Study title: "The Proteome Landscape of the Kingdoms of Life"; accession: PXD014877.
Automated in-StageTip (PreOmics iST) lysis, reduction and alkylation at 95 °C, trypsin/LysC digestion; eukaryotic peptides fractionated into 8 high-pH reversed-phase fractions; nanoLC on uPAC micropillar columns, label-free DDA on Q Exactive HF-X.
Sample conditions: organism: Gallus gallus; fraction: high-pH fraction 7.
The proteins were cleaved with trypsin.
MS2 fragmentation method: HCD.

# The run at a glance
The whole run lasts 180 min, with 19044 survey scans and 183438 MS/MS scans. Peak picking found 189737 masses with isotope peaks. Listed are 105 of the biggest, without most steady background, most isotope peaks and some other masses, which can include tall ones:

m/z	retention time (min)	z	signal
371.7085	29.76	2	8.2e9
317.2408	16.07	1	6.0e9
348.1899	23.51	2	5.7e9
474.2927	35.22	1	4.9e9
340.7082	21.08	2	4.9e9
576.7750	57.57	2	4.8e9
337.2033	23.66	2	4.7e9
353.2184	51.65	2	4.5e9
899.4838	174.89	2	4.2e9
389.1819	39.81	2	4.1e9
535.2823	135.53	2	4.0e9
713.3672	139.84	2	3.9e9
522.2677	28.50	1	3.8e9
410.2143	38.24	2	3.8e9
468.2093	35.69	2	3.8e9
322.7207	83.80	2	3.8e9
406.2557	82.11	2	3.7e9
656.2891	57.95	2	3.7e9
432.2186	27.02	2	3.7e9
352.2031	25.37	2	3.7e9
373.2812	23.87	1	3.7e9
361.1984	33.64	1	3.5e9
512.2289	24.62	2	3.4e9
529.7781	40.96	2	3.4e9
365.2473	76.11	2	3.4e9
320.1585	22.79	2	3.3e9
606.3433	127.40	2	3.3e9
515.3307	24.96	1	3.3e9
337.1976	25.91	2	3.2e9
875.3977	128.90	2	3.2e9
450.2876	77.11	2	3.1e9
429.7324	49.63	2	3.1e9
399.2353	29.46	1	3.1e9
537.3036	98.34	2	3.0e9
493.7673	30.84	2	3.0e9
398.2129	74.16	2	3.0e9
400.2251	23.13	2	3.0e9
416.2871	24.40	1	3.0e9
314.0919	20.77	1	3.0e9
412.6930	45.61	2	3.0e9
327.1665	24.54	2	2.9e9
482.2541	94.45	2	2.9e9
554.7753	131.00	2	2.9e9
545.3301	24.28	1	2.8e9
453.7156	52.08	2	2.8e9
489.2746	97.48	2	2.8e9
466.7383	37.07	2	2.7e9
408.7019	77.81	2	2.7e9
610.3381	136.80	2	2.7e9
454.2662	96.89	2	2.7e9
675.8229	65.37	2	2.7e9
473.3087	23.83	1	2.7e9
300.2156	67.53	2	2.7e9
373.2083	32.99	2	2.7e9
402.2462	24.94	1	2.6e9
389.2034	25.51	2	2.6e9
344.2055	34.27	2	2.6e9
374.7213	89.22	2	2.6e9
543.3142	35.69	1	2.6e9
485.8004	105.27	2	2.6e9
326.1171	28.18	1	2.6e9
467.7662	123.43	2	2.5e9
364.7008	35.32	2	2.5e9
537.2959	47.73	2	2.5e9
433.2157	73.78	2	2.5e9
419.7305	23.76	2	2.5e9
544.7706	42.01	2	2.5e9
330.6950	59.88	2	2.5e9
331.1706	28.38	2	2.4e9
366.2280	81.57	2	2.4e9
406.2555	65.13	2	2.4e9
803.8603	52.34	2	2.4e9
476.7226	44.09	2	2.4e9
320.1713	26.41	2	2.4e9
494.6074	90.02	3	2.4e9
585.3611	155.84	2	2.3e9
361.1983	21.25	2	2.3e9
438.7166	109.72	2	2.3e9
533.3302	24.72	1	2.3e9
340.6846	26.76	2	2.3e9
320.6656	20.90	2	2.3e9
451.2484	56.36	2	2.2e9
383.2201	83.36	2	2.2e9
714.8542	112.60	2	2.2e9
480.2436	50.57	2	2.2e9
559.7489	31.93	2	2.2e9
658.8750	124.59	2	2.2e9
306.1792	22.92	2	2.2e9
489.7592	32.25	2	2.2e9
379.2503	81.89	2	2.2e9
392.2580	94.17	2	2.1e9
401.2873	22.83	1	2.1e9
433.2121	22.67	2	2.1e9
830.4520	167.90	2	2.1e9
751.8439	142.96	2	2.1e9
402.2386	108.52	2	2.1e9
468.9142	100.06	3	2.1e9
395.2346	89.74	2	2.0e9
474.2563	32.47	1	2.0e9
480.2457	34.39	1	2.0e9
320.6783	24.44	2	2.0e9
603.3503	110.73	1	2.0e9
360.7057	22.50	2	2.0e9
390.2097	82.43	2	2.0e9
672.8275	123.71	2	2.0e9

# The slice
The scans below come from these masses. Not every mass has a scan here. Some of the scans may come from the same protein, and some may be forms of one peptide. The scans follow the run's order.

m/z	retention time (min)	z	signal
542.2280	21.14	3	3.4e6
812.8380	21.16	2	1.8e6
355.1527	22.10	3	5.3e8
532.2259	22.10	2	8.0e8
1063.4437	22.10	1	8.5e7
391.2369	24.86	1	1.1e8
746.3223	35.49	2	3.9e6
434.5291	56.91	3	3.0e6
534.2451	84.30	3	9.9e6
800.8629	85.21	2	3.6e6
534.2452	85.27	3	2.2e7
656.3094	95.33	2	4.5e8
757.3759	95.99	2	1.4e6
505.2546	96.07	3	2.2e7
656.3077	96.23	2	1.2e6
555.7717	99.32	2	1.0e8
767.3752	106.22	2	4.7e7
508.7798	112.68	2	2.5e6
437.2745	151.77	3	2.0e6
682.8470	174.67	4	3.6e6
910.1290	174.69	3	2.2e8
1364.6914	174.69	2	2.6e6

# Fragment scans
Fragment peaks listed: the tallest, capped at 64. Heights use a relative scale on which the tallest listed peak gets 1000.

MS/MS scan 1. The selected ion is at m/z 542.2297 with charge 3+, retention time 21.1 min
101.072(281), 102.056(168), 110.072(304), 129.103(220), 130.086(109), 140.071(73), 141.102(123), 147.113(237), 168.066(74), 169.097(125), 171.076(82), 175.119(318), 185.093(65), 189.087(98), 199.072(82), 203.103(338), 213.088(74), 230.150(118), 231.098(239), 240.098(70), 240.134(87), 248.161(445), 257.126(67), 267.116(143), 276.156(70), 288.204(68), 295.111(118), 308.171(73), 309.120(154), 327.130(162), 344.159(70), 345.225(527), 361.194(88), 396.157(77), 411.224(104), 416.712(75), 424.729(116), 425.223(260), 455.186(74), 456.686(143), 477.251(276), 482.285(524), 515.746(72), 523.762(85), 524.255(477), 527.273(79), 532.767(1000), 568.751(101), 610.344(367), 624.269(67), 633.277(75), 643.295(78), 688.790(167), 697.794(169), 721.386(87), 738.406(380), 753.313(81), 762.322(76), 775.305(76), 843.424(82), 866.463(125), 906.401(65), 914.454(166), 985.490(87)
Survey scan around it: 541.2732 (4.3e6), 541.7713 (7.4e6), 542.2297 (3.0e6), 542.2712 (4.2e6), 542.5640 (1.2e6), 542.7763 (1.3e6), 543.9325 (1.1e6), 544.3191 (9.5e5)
Peptide call: TEEETEDKEEEEK
Chance of being right: 99%
Peak annotations: 147.113 is y1 +K, 276.156 is y2 +E, 203.103 is y3^2 +E, 906.401 is y7, 568.751 is y9^2 +TE, 633.277 is y10^2 +E, 697.794 is y11^2 +E, 762.322 is y12^2 +E, 231.098 is b2 +TE, 129.103 is y1-18, 130.086 is y1-17, 624.269 is y10-18^2, 688.790 is y11-18^2, 753.313 is y12-18^2, 213.088 is b2-18, 102.056 is imm E
Apparently also in the isolation window: ESQQQHGLR/2 at m/z 541.77, with 175.119 is y1, 288.204 is y2, 345.225 is y3, 482.285 is y4, 610.344 is y5, 738.406 is y6, 866.463 is y7

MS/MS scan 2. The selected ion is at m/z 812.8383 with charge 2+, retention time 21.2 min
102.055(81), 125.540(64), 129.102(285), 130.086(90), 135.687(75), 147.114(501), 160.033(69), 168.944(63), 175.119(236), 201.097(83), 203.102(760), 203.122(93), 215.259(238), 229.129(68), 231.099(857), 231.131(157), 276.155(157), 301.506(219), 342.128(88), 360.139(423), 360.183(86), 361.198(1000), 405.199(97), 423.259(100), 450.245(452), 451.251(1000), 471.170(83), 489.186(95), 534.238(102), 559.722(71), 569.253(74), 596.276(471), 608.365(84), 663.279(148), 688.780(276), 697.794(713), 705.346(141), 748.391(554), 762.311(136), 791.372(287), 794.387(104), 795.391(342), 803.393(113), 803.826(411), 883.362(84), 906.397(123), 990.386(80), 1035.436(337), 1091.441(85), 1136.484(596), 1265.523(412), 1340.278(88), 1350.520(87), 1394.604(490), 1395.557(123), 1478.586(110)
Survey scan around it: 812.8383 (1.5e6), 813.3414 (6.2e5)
The same neutral mass as scan 1, at another charge and at about the same time. The peaks in common include that scan's b2, y1, y2, y7, y11^2 and y12^2.
Peptide call: TEEETEDKEEEEK
Chance of being right: 99%
Peak annotations: 147.114 is y1 +K, 276.155 is y2 +E, 405.199 is y3 +E, 534.238 is y4 +E, 663.279 is y5 +E, 791.372 is y6 +K, 906.397 is y7 +D, 1035.436 is y8 +E, 1136.484 is y9 +T, 1265.523 is y10 +E, 1394.604 is y11 +E, 697.794 is y11^2, 762.311 is y12^2 +E, 231.099 is b2 +TE, 360.139 is b3 +E, 489.186 is b4 +E, 1091.441 is b9, 1478.586 is b12 +EEE, 129.102 is y1-18, 130.086 is y1-17, 688.780 is y11-18^2, 342.128 is b3-18, 471.170 is b4-18, 203.102 is a2, 803.826 is p-18^2, 102.055 is imm E

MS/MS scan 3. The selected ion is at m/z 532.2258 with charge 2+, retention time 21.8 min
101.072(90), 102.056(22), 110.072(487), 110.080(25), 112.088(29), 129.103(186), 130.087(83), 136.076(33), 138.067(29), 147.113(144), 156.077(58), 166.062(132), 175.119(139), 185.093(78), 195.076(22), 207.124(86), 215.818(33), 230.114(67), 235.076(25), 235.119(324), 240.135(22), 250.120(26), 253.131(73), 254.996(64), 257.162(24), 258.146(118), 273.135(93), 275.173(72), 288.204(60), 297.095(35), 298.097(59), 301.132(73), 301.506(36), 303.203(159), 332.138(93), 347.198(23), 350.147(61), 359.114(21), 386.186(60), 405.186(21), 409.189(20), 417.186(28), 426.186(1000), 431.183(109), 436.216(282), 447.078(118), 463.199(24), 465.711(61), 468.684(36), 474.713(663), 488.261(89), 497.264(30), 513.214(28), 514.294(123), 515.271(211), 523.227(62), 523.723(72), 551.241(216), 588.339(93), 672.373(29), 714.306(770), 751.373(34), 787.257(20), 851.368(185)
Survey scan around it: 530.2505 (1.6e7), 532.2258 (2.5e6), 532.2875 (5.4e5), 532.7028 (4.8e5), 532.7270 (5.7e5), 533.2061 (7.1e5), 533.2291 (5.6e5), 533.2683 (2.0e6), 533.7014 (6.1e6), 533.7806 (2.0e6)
Peptide call: DPHYDSSSR
Chance of being right: 99%
Peak annotations: 175.119 is y1 +R, 436.216 is y4 +SSS, 551.241 is y5 +D, 714.306 is y6 +Y, 851.368 is y7 +H, 426.186 is y7^2, 474.713 is y8^2 +P, 350.147 is b3 +DPH, 513.214 is b4 +Y, 417.186 is y7-18^2, 465.711 is y8-18^2, 195.076 is b2-18, 332.138 is b3-18, 185.093 is a2, 207.124 is int. PH-28, 235.119 is int. PH, 273.135 is int. HY-28, 301.132 is int. HY, 110.072 is imm H, 112.088 is imm R-17, 136.076 is imm Y

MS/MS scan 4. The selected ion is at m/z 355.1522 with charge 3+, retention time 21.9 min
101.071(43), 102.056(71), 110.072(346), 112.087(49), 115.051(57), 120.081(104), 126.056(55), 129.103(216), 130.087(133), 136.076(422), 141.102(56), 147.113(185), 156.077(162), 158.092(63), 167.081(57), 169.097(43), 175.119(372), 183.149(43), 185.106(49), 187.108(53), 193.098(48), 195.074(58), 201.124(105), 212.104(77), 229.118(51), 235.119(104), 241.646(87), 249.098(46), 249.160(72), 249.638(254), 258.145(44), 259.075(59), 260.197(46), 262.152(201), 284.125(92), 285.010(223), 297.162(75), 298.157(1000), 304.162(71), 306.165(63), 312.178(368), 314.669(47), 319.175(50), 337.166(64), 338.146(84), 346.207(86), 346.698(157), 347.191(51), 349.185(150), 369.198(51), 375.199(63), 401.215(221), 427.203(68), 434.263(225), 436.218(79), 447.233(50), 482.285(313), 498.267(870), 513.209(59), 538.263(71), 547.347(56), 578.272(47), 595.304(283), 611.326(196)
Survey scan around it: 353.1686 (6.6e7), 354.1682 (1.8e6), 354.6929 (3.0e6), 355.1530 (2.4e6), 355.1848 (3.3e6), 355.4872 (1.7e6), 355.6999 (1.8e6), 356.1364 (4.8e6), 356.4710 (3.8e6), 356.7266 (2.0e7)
Same neutral mass as scan 3, at another charge and at about the same time. Shared peaks include that scan's b4, y1 and y4.
Peptide call: DPHYDSSSR
Chance of being right: 98%
Peak annotations: 175.119 is y1 +R, 262.152 is y2 +S, 349.185 is y3 +S, 436.218 is y4 +S, 513.209 is b4, 158.092 is y1-17, 110.072 is imm H, 112.087 is imm R-17, 136.076 is imm Y

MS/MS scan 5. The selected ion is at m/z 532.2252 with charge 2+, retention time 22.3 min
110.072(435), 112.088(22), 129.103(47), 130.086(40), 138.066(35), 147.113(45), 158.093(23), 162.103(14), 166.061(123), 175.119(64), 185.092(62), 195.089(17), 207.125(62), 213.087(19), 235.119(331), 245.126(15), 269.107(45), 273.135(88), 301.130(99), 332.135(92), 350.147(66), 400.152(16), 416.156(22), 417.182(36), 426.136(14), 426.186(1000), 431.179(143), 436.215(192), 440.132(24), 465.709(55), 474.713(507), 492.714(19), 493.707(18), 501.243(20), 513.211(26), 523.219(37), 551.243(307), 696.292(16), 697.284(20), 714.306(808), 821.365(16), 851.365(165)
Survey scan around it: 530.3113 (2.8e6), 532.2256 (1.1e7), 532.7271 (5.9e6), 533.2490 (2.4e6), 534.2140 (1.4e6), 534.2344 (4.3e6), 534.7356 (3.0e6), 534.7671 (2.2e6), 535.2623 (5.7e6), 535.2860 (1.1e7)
Same neutral mass as scan 4, in a different charge state and at about the same time. Recurring here: scan 4's b4, y1 and y4.
Peptide call: DPHYDSSSR
Chance of being right: 99%
Peak annotations: 175.119 is y1 +R, 436.215 is y4 +SSS, 551.243 is y5 +D, 714.306 is y6 +Y, 851.365 is y7 +H, 426.186 is y7^2, 474.713 is y8^2 +P, 213.087 is b2 +DP, 350.147 is b3 +H, 513.211 is b4 +Y, 158.093 is y1-17, 245.126 is y2-17, 696.292 is y6-18, 697.284 is y6-17, 417.182 is y7-18^2, 465.709 is y8-18^2, 332.135 is b3-18, 185.092 is a2, 523.219 is p-18^2, 207.125 is int. PH-28, 235.119 is int. PH, 273.135 is int. HY-28, 301.130 is int. HY, 416.156 is int. HYD, 110.072 is imm H, 112.088 is imm R-17

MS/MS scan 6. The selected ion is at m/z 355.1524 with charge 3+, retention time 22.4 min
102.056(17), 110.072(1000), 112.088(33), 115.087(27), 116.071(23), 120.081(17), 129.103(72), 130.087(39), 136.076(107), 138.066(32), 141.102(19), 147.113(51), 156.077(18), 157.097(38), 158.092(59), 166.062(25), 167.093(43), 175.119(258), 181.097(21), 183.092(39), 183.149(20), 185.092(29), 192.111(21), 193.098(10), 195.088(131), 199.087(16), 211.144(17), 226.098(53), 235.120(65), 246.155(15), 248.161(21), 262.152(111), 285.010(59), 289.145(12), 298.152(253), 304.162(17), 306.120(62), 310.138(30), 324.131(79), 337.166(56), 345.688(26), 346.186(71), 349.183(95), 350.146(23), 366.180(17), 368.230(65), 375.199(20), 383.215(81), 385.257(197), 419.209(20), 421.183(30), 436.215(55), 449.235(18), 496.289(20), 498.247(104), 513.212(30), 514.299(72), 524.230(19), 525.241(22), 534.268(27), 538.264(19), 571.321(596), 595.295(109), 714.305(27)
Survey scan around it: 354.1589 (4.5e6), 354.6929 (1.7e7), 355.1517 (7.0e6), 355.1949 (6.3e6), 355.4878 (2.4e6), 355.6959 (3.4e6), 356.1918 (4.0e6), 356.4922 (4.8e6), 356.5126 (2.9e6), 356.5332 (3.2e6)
The same neutral mass as scan 5, at another charge and at about the same time. Shared peaks include scan 5's b3, b4, y1, y4 and y6.
Peptide call: DPHYDSSSR
Chance of being right: 99%
Peak annotations: 175.119 is y1 +R, 262.152 is y2 +S, 349.183 is y3 +S, 436.215 is y4 +S, 714.305 is y6 +YD, 350.146 is b3 +DPH, 513.212 is b4 +Y, 158.092 is y1-17, 185.092 is a2, 110.072 is imm H, 112.088 is imm R-17, 136.076 is imm Y

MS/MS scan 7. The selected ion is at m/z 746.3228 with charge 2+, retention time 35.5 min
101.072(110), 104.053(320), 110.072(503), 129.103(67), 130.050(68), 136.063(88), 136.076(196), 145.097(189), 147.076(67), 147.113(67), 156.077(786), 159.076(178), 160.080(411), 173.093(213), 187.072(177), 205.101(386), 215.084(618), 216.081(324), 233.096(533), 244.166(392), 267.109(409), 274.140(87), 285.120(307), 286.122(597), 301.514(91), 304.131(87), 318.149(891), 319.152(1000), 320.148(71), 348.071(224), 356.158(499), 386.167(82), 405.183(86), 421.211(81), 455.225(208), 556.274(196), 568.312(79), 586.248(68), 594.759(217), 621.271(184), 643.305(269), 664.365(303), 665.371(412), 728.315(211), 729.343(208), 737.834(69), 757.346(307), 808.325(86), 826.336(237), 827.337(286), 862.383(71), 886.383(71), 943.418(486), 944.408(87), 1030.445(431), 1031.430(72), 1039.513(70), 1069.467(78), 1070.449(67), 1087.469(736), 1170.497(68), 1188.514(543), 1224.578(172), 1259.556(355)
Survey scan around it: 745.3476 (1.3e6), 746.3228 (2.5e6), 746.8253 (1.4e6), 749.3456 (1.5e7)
Peptide call: MTATGSGENSTVAEH
Chance of being right: 99%
Peak annotations: 156.077 is y1 +H, 285.120 is y2 +E, 356.158 is y3 +A, 455.225 is y4 +V, 556.274 is y5 +T, 643.305 is y6 +S, 757.346 is y7 +N, 886.383 is y8 +E, 943.418 is y9 +G, 1030.445 is y10 +S, 1087.469 is y11 +G, 1188.514 is y12 +T, 594.759 is y12^2, 1259.556 is y13 +A, 233.096 is b2 +MT, 304.131 is b3 +A, 405.183 is b4 +T, 267.109 is y2-18, 1069.467 is y11-18, 1070.449 is y11-17, 1170.497 is y12-18, 586.248 is y12-17^2, 621.271 is y13-18^2, 215.084 is b2-18, 286.122 is b3-18, 205.101 is a2, 145.097 is int. TA-28, 159.076 is int. TG, 173.093 is int. TA, 187.072 is int. GE, 274.140 is int. TAT, 104.053 is imm M, 110.072 is imm H

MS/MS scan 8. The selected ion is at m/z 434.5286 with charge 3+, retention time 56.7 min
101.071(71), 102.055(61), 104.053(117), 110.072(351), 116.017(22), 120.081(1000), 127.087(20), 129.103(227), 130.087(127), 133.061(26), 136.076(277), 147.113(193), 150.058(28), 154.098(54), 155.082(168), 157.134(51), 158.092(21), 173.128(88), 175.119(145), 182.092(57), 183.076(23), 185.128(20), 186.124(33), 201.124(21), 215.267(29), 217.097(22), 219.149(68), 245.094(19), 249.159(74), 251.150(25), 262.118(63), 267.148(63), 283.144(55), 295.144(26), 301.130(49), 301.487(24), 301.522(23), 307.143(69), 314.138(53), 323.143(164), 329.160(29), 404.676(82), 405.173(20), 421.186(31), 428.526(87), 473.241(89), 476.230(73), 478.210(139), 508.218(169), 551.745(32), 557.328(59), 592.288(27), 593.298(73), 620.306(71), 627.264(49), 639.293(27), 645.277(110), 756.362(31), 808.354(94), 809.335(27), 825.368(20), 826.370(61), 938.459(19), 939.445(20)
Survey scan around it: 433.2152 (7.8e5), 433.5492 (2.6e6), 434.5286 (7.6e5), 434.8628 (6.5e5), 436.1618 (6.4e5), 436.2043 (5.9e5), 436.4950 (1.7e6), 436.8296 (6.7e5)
Peptide call: QAFFYHSNC(cam)K
Chance of being right: 99%
Peak annotations: 147.113 is y1 +K, 307.143 is y2 +C(cam), 421.186 is y3 +N, 508.218 is y4 +S, 645.277 is y5 +H, 323.143 is y5^2, 808.354 is y6 +Y, 404.676 is y6^2, 478.210 is y7^2 +F, 551.745 is y8^2 +F, 129.103 is y1-18, 130.087 is y1-17, 627.264 is y5-18, 314.138 is y5-18^2, 182.092 is b2-18, 183.076 is b2-17, 329.160 is b3-18, 476.230 is b4-18, 639.293 is b5-18, 101.071 is a1, 428.526 is p-18^3, 267.148 is int. FF-28, 295.144 is int. FF, 301.130 is int. YH, 110.072 is imm H, 120.081 is imm F, 136.076 is imm Y

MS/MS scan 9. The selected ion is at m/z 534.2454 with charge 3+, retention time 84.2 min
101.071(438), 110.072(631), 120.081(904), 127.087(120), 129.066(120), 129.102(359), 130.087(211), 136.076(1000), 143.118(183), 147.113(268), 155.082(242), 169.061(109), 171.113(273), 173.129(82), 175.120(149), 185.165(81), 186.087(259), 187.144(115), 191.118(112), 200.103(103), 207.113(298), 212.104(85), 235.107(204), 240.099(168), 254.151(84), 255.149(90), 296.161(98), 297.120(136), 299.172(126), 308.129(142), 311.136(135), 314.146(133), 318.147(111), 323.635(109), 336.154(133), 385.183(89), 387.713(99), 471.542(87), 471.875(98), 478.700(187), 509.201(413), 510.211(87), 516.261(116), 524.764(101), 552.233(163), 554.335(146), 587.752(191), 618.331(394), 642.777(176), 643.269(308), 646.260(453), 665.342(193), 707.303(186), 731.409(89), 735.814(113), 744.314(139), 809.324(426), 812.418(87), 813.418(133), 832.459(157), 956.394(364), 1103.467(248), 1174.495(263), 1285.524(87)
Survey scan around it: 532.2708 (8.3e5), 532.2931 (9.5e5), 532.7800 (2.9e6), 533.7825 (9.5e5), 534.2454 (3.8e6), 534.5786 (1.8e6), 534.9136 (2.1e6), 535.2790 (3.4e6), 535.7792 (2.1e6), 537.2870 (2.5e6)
Peptide call: LGQQAFFYHSN(deam)C(cam)K
Chance of being right: 95%
Peak annotations: 147.113 is y1 +K, 509.201 is y4 +SN(deam)C(cam), 646.260 is y5 +H, 323.635 is y5^2, 809.324 is y6 +Y, 956.394 is y7 +F, 478.700 is y7^2, 1103.467 is y8 +F, 552.233 is y8^2, 1174.495 is y9 +A, 587.752 is y9^2, 744.314 is y12^2 +GQQ, 171.113 is b2 +LG, 299.172 is b3 +Q, 129.102 is y1-18, 130.087 is y1-17, 1285.524 is y10-17, 642.777 is y10-18^2, 643.269 is y10-17^2, 707.303 is y11-17^2, 735.814 is y12-17^2, 143.118 is a2, 186.087 is int. GQ, 200.103 is int. QA, 311.136 is int. FY, 314.146 is int. GQQ, 385.183 is int. GQQA, 101.071 is imm Q, 110.072 is imm H, 120.081 is imm F, 136.076 is imm Y

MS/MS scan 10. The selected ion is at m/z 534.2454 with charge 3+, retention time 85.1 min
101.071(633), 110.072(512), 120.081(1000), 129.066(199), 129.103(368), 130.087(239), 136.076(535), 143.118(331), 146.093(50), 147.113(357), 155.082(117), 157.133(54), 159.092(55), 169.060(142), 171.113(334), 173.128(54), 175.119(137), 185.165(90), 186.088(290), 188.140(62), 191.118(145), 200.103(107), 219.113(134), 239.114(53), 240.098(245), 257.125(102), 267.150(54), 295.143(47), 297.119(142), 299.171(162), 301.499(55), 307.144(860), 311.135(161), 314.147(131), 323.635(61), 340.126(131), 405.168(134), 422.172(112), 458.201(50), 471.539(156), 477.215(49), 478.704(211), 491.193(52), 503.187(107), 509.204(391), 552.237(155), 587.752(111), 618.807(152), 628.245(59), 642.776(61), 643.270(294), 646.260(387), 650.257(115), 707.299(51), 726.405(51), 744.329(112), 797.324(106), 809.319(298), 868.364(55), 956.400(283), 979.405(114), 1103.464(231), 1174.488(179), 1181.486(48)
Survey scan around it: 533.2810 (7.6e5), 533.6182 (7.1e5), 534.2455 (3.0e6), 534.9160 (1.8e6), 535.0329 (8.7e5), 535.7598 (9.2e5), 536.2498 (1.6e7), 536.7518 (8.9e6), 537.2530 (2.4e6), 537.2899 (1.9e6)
Same precursor as scan 9. The peaks in common include scan 9's y6, y7, y7^2, y8, y8^2, y9, y9^2 and y12^2.
Peptide call: LGQQAFFYHSN(deam)C(cam)K
Chance of being right: 99%
Peak annotations: 147.113 is y1 +K, 307.144 is y2 +C(cam), 422.172 is y3 +N(deam), 509.204 is y4 +S, 646.260 is y5 +H, 323.635 is y5^2, 809.319 is y6 +Y, 405.168 is y6^2, 956.400 is y7 +F, 478.704 is y7^2, 1103.464 is y8 +F, 552.237 is y8^2, 1174.488 is y9 +A, 587.752 is y9^2, 744.329 is y12^2 +GQQ, 171.113 is b2 +LG, 299.171 is b3 +Q, 129.103 is y1-18, 130.087 is y1-17, 491.193 is y4-18, 628.245 is y5-18, 642.776 is y10-18^2, 643.270 is y10-17^2, 707.299 is y11-17^2, 143.118 is a2, 186.088 is int. GQ, 191.118 is int. AF-28, 200.103 is int. QA, 219.113 is int. AF, 257.125 is int. QQ, 267.150 is int. FF-28, 295.143 is int. FF, 314.147 is int. GQQ, 340.126 is int. HSN(deam), 503.187 is int. YHSN(deam), 101.071 is imm Q, 110.072 is imm H, 120.081 is imm F, 136.076 is imm Y

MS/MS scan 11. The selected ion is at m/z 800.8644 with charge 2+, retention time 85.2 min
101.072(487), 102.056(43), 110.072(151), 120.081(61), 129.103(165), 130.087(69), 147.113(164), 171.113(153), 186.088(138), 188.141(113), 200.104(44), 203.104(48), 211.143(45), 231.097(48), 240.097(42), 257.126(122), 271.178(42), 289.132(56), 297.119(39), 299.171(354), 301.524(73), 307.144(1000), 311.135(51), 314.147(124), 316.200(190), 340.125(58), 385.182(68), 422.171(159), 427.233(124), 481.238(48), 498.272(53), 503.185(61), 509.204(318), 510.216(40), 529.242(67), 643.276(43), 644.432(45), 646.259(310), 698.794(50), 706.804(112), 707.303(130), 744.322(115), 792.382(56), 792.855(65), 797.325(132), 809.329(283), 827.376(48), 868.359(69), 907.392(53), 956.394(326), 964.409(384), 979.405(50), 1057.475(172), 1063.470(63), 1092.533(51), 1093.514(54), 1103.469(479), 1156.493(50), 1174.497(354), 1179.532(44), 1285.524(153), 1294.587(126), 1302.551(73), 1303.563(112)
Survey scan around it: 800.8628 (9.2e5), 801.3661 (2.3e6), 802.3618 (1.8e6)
The same neutral mass as scan 9, at another charge. The peaks in common include that scan's y1, y4, y5, y6, y7, y8, y9 and y12^2.
Peptide call: LGQQAFFYHSN(deam)C(cam)K
Chance of being right: 99%
Peak annotations: 147.113 is y1 +K, 307.144 is y2 +C(cam), 422.171 is y3 +N(deam), 509.204 is y4 +S, 646.259 is y5 +H, 809.329 is y6 +Y, 956.394 is y7 +F, 1103.469 is y8 +F, 1174.497 is y9 +A, 1302.551 is y10 +Q, 744.322 is y12^2 +GQ, 171.113 is b2 +LG, 299.171 is b3 +Q, 427.233 is b4 +Q, 498.272 is b5 +A, 1092.533 is b9, 1294.587 is b11 +SN(deam), 129.103 is y1-18, 130.087 is y1-17, 289.132 is y2-18, 1156.493 is y9-18, 1285.524 is y10-17, 643.276 is y10-17^2, 706.804 is y11-18^2, 707.303 is y11-17^2, 481.238 is b5-17, 271.178 is a3, 186.088 is int. GQ, 200.104 is int. QA, 257.126 is int. QQ, 314.147 is int. GQQ, 340.125 is int. HSN(deam), 385.182 is int. GQQA, 529.242 is int. AFFY, 101.072 is imm Q, 110.072 is imm H, 120.081 is imm F, 1303.563 is y10 M+1

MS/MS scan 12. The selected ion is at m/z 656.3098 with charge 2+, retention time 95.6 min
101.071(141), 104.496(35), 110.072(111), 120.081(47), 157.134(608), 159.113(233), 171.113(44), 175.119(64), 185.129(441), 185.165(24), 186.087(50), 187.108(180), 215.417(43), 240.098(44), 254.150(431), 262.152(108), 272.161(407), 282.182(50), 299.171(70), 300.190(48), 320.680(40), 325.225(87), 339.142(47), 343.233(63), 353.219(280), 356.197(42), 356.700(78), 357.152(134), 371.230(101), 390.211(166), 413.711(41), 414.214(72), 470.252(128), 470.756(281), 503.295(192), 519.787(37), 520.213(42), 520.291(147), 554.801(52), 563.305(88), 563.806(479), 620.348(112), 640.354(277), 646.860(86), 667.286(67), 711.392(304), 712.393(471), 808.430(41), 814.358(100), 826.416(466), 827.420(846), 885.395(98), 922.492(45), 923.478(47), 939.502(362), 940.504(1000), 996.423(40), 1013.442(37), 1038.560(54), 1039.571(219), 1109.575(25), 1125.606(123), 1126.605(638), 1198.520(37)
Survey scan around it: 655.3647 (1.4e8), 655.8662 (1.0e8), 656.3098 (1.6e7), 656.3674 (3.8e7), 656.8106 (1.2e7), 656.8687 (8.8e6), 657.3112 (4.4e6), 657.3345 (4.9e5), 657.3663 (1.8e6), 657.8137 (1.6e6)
Compared with scan 11, this peptide measures about 289.11 Da lighter. Recurring here: scan 11's b2 and b3. Shifted by that mass: that scan's y5 to 357.152 (y3 here), y6 to 520.213 (y4 here), y7 to 667.286 (y5 here), y8 to 814.358 (y6 here), y9 to 885.395 (y7 here).
Peptide call: LGQQAFFYHSN
Chance of being right: 90%
Peak annotations: 357.152 is y3 +HSN, 520.213 is y4 +Y, 667.286 is y5 +F, 814.358 is y6 +F, 885.395 is y7 +A, 1013.442 is y8 +Q, 1198.520 is y10 +GQ, 171.113 is b2 +LG, 299.171 is b3 +Q, 339.142 is y3-18, 996.423 is y8-17, 101.071 is imm Q, 110.072 is imm H, 120.081 is imm F

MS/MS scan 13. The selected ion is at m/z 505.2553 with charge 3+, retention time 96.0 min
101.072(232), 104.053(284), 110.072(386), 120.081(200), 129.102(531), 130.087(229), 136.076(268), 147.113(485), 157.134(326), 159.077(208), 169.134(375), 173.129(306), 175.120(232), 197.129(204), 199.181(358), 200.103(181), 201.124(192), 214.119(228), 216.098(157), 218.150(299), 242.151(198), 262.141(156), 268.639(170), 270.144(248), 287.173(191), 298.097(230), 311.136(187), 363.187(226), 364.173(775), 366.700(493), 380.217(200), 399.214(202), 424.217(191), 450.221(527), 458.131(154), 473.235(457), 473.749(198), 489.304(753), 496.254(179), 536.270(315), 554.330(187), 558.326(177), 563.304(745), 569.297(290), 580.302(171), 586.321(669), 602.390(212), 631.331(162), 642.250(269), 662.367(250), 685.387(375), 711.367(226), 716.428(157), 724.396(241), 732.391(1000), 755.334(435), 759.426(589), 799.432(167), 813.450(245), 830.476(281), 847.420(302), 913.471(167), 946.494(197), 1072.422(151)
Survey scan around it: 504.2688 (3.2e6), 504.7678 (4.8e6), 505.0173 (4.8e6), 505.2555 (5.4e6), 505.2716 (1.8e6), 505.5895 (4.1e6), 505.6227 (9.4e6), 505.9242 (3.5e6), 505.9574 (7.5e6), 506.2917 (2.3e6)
Peptide call: ALC(cam)HC(cam)LPVLSTDK
Chance of being right: 99%
Peak annotations: 147.113 is y1 +K, 262.141 is y2 +D, 363.187 is y3 +T, 450.221 is y4 +S, 563.304 is y5 +L, 662.367 is y6 +V, 759.426 is y7 +P, 380.217 is y7^2, 642.250 is b5, 755.334 is b6 +L, 129.102 is y1-18, 130.087 is y1-17, 157.134 is a2, 458.131 is int. C(cam)HC(cam), 110.072 is imm H

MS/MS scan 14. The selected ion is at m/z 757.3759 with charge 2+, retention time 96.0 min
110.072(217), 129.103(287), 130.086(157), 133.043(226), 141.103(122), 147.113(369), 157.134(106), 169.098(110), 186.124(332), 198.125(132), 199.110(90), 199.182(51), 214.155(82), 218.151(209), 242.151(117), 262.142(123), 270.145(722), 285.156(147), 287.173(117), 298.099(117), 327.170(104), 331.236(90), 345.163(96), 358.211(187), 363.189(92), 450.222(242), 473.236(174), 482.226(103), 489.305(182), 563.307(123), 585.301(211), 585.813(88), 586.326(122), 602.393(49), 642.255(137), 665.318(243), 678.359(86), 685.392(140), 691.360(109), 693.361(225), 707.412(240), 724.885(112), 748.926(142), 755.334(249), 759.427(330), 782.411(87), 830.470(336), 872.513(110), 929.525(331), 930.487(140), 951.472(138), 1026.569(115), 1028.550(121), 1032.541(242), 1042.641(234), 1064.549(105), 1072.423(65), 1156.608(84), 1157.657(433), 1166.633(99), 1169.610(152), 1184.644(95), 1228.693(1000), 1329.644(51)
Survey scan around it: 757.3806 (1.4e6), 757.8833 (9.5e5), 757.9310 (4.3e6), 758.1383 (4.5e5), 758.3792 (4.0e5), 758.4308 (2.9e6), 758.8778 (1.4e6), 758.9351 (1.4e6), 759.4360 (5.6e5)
The same neutral mass as scan 13, at another charge and at about the same time. Recurring here: that scan's b5, b6, y1, y2, y3, y4, y5 and y7.
Peptide call: ALC(cam)HC(cam)LPVLSTDK
Chance of being right: 99%
Peak annotations: 147.113 is y1 +K, 262.142 is y2 +D, 363.189 is y3 +T, 450.222 is y4 +S, 563.307 is y5 +L, 759.427 is y7 +PV, 872.513 is y8 +L, 1032.541 is y9 +C(cam), 1169.610 is y10 +H, 585.301 is y10^2, 1329.644 is y11 +C(cam), 665.318 is y11^2, 345.163 is b3 +ALC(cam), 482.226 is b4 +H, 642.255 is b5 +C(cam), 755.334 is b6 +L, 951.472 is b8 +PV, 1064.549 is b9 +L, 129.103 is y1-18, 130.086 is y1-17, 157.134 is a2, 110.072 is imm H, 133.043 is imm C(cam)

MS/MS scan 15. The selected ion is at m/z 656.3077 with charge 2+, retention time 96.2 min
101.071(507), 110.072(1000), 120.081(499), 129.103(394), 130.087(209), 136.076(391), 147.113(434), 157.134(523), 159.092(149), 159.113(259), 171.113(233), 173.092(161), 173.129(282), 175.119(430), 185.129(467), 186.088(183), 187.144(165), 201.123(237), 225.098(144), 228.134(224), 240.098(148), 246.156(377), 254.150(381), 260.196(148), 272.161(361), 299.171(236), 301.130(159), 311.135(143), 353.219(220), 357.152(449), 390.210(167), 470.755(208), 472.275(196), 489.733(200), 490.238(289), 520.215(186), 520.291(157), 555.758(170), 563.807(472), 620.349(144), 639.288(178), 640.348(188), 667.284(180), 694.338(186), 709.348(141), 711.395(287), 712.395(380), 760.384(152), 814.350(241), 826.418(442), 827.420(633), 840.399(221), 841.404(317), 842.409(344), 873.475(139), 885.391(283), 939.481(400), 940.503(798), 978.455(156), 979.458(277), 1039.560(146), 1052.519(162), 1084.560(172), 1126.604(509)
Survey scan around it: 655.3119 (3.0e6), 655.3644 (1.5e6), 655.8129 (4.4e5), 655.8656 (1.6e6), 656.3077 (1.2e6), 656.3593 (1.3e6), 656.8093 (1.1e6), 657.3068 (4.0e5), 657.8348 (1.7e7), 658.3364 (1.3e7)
Same precursor as scan 12. The peaks in common include that scan's b2, b3, y3, y4, y5, y6 and y7.
Peptide call: LGQQAFFYHSN
Chance of being right: 95%
Peak annotations: 357.152 is y3 +HSN, 520.215 is y4 +Y, 667.284 is y5 +F, 814.350 is y6 +F, 885.391 is y7 +A, 171.113 is b2 +LG, 299.171 is b3 +Q, 101.071 is imm Q, 110.072 is imm H, 120.081 is imm F, 136.076 is imm Y

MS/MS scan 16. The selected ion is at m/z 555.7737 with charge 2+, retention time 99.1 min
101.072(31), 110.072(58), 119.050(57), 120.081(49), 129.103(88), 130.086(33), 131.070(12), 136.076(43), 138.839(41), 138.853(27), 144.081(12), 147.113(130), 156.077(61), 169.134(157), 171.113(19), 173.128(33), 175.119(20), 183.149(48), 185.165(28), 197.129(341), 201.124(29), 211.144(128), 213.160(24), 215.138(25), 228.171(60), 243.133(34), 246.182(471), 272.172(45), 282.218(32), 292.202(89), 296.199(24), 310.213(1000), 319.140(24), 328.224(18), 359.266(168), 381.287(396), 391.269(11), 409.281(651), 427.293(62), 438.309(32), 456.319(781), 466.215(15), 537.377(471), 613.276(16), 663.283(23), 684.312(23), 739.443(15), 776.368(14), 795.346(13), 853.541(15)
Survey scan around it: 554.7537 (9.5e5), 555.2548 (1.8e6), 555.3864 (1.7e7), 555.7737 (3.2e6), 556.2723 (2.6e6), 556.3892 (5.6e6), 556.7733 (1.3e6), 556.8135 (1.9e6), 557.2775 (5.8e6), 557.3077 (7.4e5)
Relative to scan 15, this peptide measures about 201.07 Da lighter. Shared peaks include that scan's b2. Shifted by that mass: that scan's y4 to 319.140 (y2 here), y6 to 613.276 (y4 here), y7 to 684.312 (y5 here).
Peptide call: LGQQAFFYH
Chance of being right: 85%
Peak annotations: 156.077 is y1 +H, 319.140 is y2 +Y, 613.276 is y4 +FF, 684.312 is y5 +A, 171.113 is b2 +LG, 795.346 is y6-17, 101.072 is imm Q, 110.072 is imm H, 120.081 is imm F, 136.076 is imm Y

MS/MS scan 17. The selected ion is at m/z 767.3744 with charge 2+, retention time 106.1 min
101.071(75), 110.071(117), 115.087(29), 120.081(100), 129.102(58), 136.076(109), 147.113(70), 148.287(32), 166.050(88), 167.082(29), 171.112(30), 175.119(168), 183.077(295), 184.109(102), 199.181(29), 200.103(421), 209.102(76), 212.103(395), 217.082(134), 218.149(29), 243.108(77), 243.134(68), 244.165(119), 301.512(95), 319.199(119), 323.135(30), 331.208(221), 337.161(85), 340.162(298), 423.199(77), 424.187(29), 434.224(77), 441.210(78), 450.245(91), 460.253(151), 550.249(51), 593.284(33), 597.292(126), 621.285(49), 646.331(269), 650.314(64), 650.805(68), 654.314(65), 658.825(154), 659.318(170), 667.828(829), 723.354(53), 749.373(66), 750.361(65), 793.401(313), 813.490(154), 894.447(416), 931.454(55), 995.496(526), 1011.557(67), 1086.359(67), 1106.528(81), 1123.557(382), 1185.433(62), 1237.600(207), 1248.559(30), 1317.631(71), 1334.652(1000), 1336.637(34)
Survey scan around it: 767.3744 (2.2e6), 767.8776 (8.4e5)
Peptide call: AQPNQTTFWEGVR
Chance of being right: 99%
Peak annotations: 175.119 is y1 +R, 331.208 is y3 +GV, 460.253 is y4 +E, 646.331 is y5 +W, 793.401 is y6 +F, 894.447 is y7 +T, 995.496 is y8 +T, 1123.557 is y9 +Q, 1237.600 is y10 +N, 1334.652 is y11 +P, 667.828 is y11^2, 200.103 is b2 +AQ, 1106.528 is y9-17, 1317.631 is y11-17, 658.825 is y11-18^2, 659.318 is y11-17^2, 183.077 is b2-17, 184.109 is int. PN-28, 212.103 is int. PN, 243.108 is int. NQ, 340.162 is int. QPN, 441.210 is int. PNQT, 101.071 is imm Q, 120.081 is imm F

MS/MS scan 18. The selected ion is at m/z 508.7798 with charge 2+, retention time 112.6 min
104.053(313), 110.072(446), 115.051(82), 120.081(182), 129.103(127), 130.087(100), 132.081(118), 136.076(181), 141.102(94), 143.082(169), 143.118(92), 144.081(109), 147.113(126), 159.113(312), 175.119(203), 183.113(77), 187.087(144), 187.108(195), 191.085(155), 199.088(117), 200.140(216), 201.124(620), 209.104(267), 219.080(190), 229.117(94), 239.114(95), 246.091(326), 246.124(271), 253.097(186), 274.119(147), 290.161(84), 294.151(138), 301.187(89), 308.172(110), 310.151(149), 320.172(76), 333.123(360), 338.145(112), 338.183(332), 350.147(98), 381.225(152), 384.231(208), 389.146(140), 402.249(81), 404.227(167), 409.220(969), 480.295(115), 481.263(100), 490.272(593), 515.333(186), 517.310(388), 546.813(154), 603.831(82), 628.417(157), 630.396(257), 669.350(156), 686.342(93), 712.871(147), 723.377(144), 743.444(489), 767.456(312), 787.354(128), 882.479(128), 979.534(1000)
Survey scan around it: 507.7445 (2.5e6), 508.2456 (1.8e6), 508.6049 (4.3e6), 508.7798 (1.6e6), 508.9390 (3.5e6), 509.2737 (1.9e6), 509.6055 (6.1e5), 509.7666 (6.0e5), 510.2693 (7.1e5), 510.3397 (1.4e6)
Peptide call: WSDILNLR
Chance of being right: 70%
Peak annotations: 175.119 is y1 +R, 402.249 is y3 +NL, 515.333 is y4 +L, 628.417 is y5 +I, 743.444 is y6 +D, 274.119 is b2 +WS, 389.146 is b3 +D, 246.124 is a2
Apparently also in the isolation window: VSMNLPDHIITQR/3 at m/z 508.60, with 187.108 is b2, 404.227 is y3, 517.310 is y4, 630.396 is y5, 767.456 is y6, 882.479 is y7, 979.534 is y8

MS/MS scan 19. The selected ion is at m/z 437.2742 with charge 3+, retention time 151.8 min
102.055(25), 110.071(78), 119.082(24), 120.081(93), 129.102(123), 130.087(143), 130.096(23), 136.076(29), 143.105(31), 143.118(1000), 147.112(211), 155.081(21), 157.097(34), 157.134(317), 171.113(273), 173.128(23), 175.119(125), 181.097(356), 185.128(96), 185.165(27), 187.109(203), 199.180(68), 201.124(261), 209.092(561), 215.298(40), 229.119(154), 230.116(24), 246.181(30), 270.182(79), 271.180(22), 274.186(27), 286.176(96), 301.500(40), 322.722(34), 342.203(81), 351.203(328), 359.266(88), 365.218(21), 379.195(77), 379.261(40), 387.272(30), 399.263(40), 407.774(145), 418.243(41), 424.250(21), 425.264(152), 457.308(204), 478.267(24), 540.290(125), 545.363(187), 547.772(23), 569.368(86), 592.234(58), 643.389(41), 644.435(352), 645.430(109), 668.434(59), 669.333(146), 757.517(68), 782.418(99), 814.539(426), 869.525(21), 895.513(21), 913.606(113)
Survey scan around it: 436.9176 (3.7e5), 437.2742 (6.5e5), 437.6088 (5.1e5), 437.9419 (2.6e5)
Peptide call: EPGIVGIVK(cm)IVK
Chance of being right: 75%
Peak annotations: 147.112 is y1 +K, 246.181 is y2 +V, 359.266 is y3 +I, 545.363 is y4 +K(cm), 644.435 is y5 +V, 322.722 is y5^2, 757.517 is y6 +I, 379.261 is y6^2, 814.539 is y7 +G, 407.774 is y7^2, 913.606 is y8 +V, 457.308 is y8^2, 129.102 is y1-18, 130.087 is y1-17, 399.263 is y7-17^2, 209.092 is b2-18, 379.195 is b4-18, 478.267 is b5-18, 102.055 is a1, 270.182 is int. GIV

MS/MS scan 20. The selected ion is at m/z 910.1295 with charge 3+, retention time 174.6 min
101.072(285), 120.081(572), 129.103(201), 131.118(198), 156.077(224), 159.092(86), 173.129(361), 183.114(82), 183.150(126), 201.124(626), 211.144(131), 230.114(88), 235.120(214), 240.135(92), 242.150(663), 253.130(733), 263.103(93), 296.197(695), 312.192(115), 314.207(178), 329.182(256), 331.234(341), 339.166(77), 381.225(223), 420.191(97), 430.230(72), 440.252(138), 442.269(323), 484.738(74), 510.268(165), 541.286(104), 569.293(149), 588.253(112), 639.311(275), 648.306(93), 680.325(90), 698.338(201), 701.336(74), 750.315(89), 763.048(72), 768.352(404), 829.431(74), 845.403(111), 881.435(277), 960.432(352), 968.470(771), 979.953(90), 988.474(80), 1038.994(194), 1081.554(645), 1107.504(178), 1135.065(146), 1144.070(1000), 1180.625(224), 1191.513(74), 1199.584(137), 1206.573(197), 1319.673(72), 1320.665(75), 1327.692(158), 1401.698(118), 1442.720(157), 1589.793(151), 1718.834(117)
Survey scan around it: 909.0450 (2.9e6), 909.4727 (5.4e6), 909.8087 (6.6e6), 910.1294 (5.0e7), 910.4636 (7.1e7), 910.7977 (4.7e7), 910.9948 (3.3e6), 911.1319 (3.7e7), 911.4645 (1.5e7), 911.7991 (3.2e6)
Peptide call: LSIQPLTQEEFDFVLSLEEEKPH
Chance of being right: 99%
Peak annotations: 156.077 is y1 +H, 253.130 is y2 +P, 381.225 is y3 +K, 510.268 is y4 +E, 639.311 is y5 +E, 768.352 is y6 +E, 881.435 is y7 +L, 968.470 is y8 +S, 484.738 is y8^2, 1081.554 is y9 +L, 541.286 is y9^2, 1180.625 is y10 +V, 1327.692 is y11 +F, 1442.720 is y12 +D, 1589.793 is y13 +F, 1718.834 is y14 +E, 988.474 is y16^2 +QE, 1038.994 is y17^2 +T, 1144.070 is y19^2 +PL, 201.124 is b2 +LS, 314.207 is b3 +I, 442.269 is b4 +Q, 1401.698 is b12, 235.120 is y2-18, 979.953 is y16-17^2, 1135.065 is y19-18^2, 1199.584 is y20-17^2, 183.114 is b2-18, 296.197 is b3-18, 173.129 is a2, 183.150 is int. PL-28, 211.144 is int. PL, 230.114 is int. TQ, 242.150 is int. IQ, 263.103 is int. FD, 312.192 is int. PLT, 329.182 is int. SIQ, 440.252 is int. QPLT, 569.293 is int. PLTQE, 698.338 is int. PLTQEE, 101.072 is imm Q, 120.081 is imm F

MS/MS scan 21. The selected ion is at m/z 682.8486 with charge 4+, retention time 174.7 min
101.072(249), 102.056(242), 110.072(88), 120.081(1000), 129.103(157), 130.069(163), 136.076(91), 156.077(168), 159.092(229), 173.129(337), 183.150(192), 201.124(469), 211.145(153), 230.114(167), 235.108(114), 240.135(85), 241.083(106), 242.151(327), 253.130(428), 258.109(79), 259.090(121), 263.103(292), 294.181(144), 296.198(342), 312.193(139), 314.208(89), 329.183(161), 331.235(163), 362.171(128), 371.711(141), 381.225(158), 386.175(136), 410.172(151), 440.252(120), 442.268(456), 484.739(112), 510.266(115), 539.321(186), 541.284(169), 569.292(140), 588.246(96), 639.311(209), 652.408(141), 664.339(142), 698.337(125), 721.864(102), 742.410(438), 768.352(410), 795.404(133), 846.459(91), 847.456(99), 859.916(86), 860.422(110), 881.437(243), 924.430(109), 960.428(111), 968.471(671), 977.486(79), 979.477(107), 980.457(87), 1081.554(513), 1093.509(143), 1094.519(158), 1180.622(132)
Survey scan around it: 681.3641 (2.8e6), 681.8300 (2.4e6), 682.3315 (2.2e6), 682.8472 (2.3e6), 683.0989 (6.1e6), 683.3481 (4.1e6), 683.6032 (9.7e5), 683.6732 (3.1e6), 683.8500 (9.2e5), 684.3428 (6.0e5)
Same neutral mass as scan 20, in a different charge state and at about the same time. Recurring here: scan 20's y5, y6, y7, y8, y8^2, y9, y9^2 and y10.
Peptide call: LSIQPLTQEEFDFVLSLEEEKPH
Chance of being right: 99%
Peak annotations: 156.077 is y1 +H, 253.130 is y2 +P, 381.225 is y3 +K, 510.266 is y4 +E, 639.311 is y5 +E, 768.352 is y6 +E, 881.437 is y7 +L, 968.471 is y8 +S, 484.739 is y8^2, 1081.554 is y9 +L, 541.284 is y9^2, 1180.622 is y10 +V, 721.864 is y12^2 +DF, 795.404 is y13^2 +F, 859.916 is y14^2 +E, 924.430 is y15^2 +E, 201.124 is b2 +LS, 314.208 is b3 +I, 442.268 is b4 +Q, 539.321 is b5 +P, 652.408 is b6 +L, 296.198 is b3-18, 173.129 is a2, 183.150 is int. PL-28, 211.145 is int. PL, 230.114 is int. TQ, 235.108 is int. FD-28, 241.083 is int. EE-18, 242.151 is int. IQ, 258.109 is int. QE, 259.090 is int. EE, 263.103 is int. FD, 294.181 is int. PLT-18, 312.193 is int. PLT, 329.183 is int. SIQ, 362.171 is int. DFV, 410.172 is int. FDF, 440.252 is int. QPLT, 569.292 is int. PLTQE, 698.337 is int. PLTQEE, 101.072 is imm Q, 102.056 is imm E, 110.072 is imm H, 120.081 is imm F, 860.422 is y14^2 M+1

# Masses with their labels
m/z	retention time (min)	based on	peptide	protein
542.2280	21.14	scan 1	TEEETEDKEEEEK	THYN1
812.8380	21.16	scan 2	TEEETEDKEEEEK	THYN1
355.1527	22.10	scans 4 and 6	DPHYDSSSR	THYN1
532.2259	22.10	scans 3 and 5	DPHYDSSSR	THYN1
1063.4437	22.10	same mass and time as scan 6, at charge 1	DPHYDSSSR	THYN1
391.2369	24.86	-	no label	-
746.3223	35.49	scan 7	MTATGSGENSTVAEH	COPS6
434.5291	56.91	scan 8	QAFFYHSNC(cam)K	THYN1
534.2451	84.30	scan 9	LGQQAFFYHSN(deam)C(cam)K	THYN1
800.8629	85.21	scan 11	LGQQAFFYHSN(deam)C(cam)K	THYN1
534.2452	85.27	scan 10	LGQQAFFYHSN(deam)C(cam)K	THYN1
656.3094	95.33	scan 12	LGQQAFFYHSN	THYN1
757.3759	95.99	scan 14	ALC(cam)HC(cam)LPVLSTDK	COPS6
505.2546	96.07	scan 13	ALC(cam)HC(cam)LPVLSTDK	COPS6
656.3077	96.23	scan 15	LGQQAFFYHSN	THYN1
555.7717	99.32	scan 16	LGQQAFFYH	THYN1
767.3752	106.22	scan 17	AQPNQTTFWEGVR	THYN1
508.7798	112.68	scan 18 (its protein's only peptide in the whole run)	WSDILNLR (uncertain)	glucuronosyltransferase (A0A131MBU2), if the peptide is right (rests on one peptide)
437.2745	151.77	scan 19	EPGIVGIVK(cm)IVK (uncertain)	THYN1, if the peptide is right
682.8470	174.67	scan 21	LSIQPLTQEEFDFVLSLEEEKPH	THYN1
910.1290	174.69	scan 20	LSIQPLTQEEFDFVLSLEEEKPH	THYN1
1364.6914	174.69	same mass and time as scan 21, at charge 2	LSIQPLTQEEFDFVLSLEEEKPH	THYN1

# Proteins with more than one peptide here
- Scans 1, 2, 3, 4, 5, 6, 8, 9, 10, 11, 12, 15, 16, 17, 20 and 21: 8 peptides of Thymocyte nuclear protein 1 (THYN1, Q90679). These scans cover residues 26-38, 99-111, 124-136, 161-169 and 220-242 of its 242 residues. Scan 19 may belong here too.
- Scans 7, 13 and 14: 2 peptides of COP9 signalosome complex subunit 6 (COPS6, Q7L5N1, Homo sapiens). These scans cover residues 206-220 and 262-274 of its 327 residues.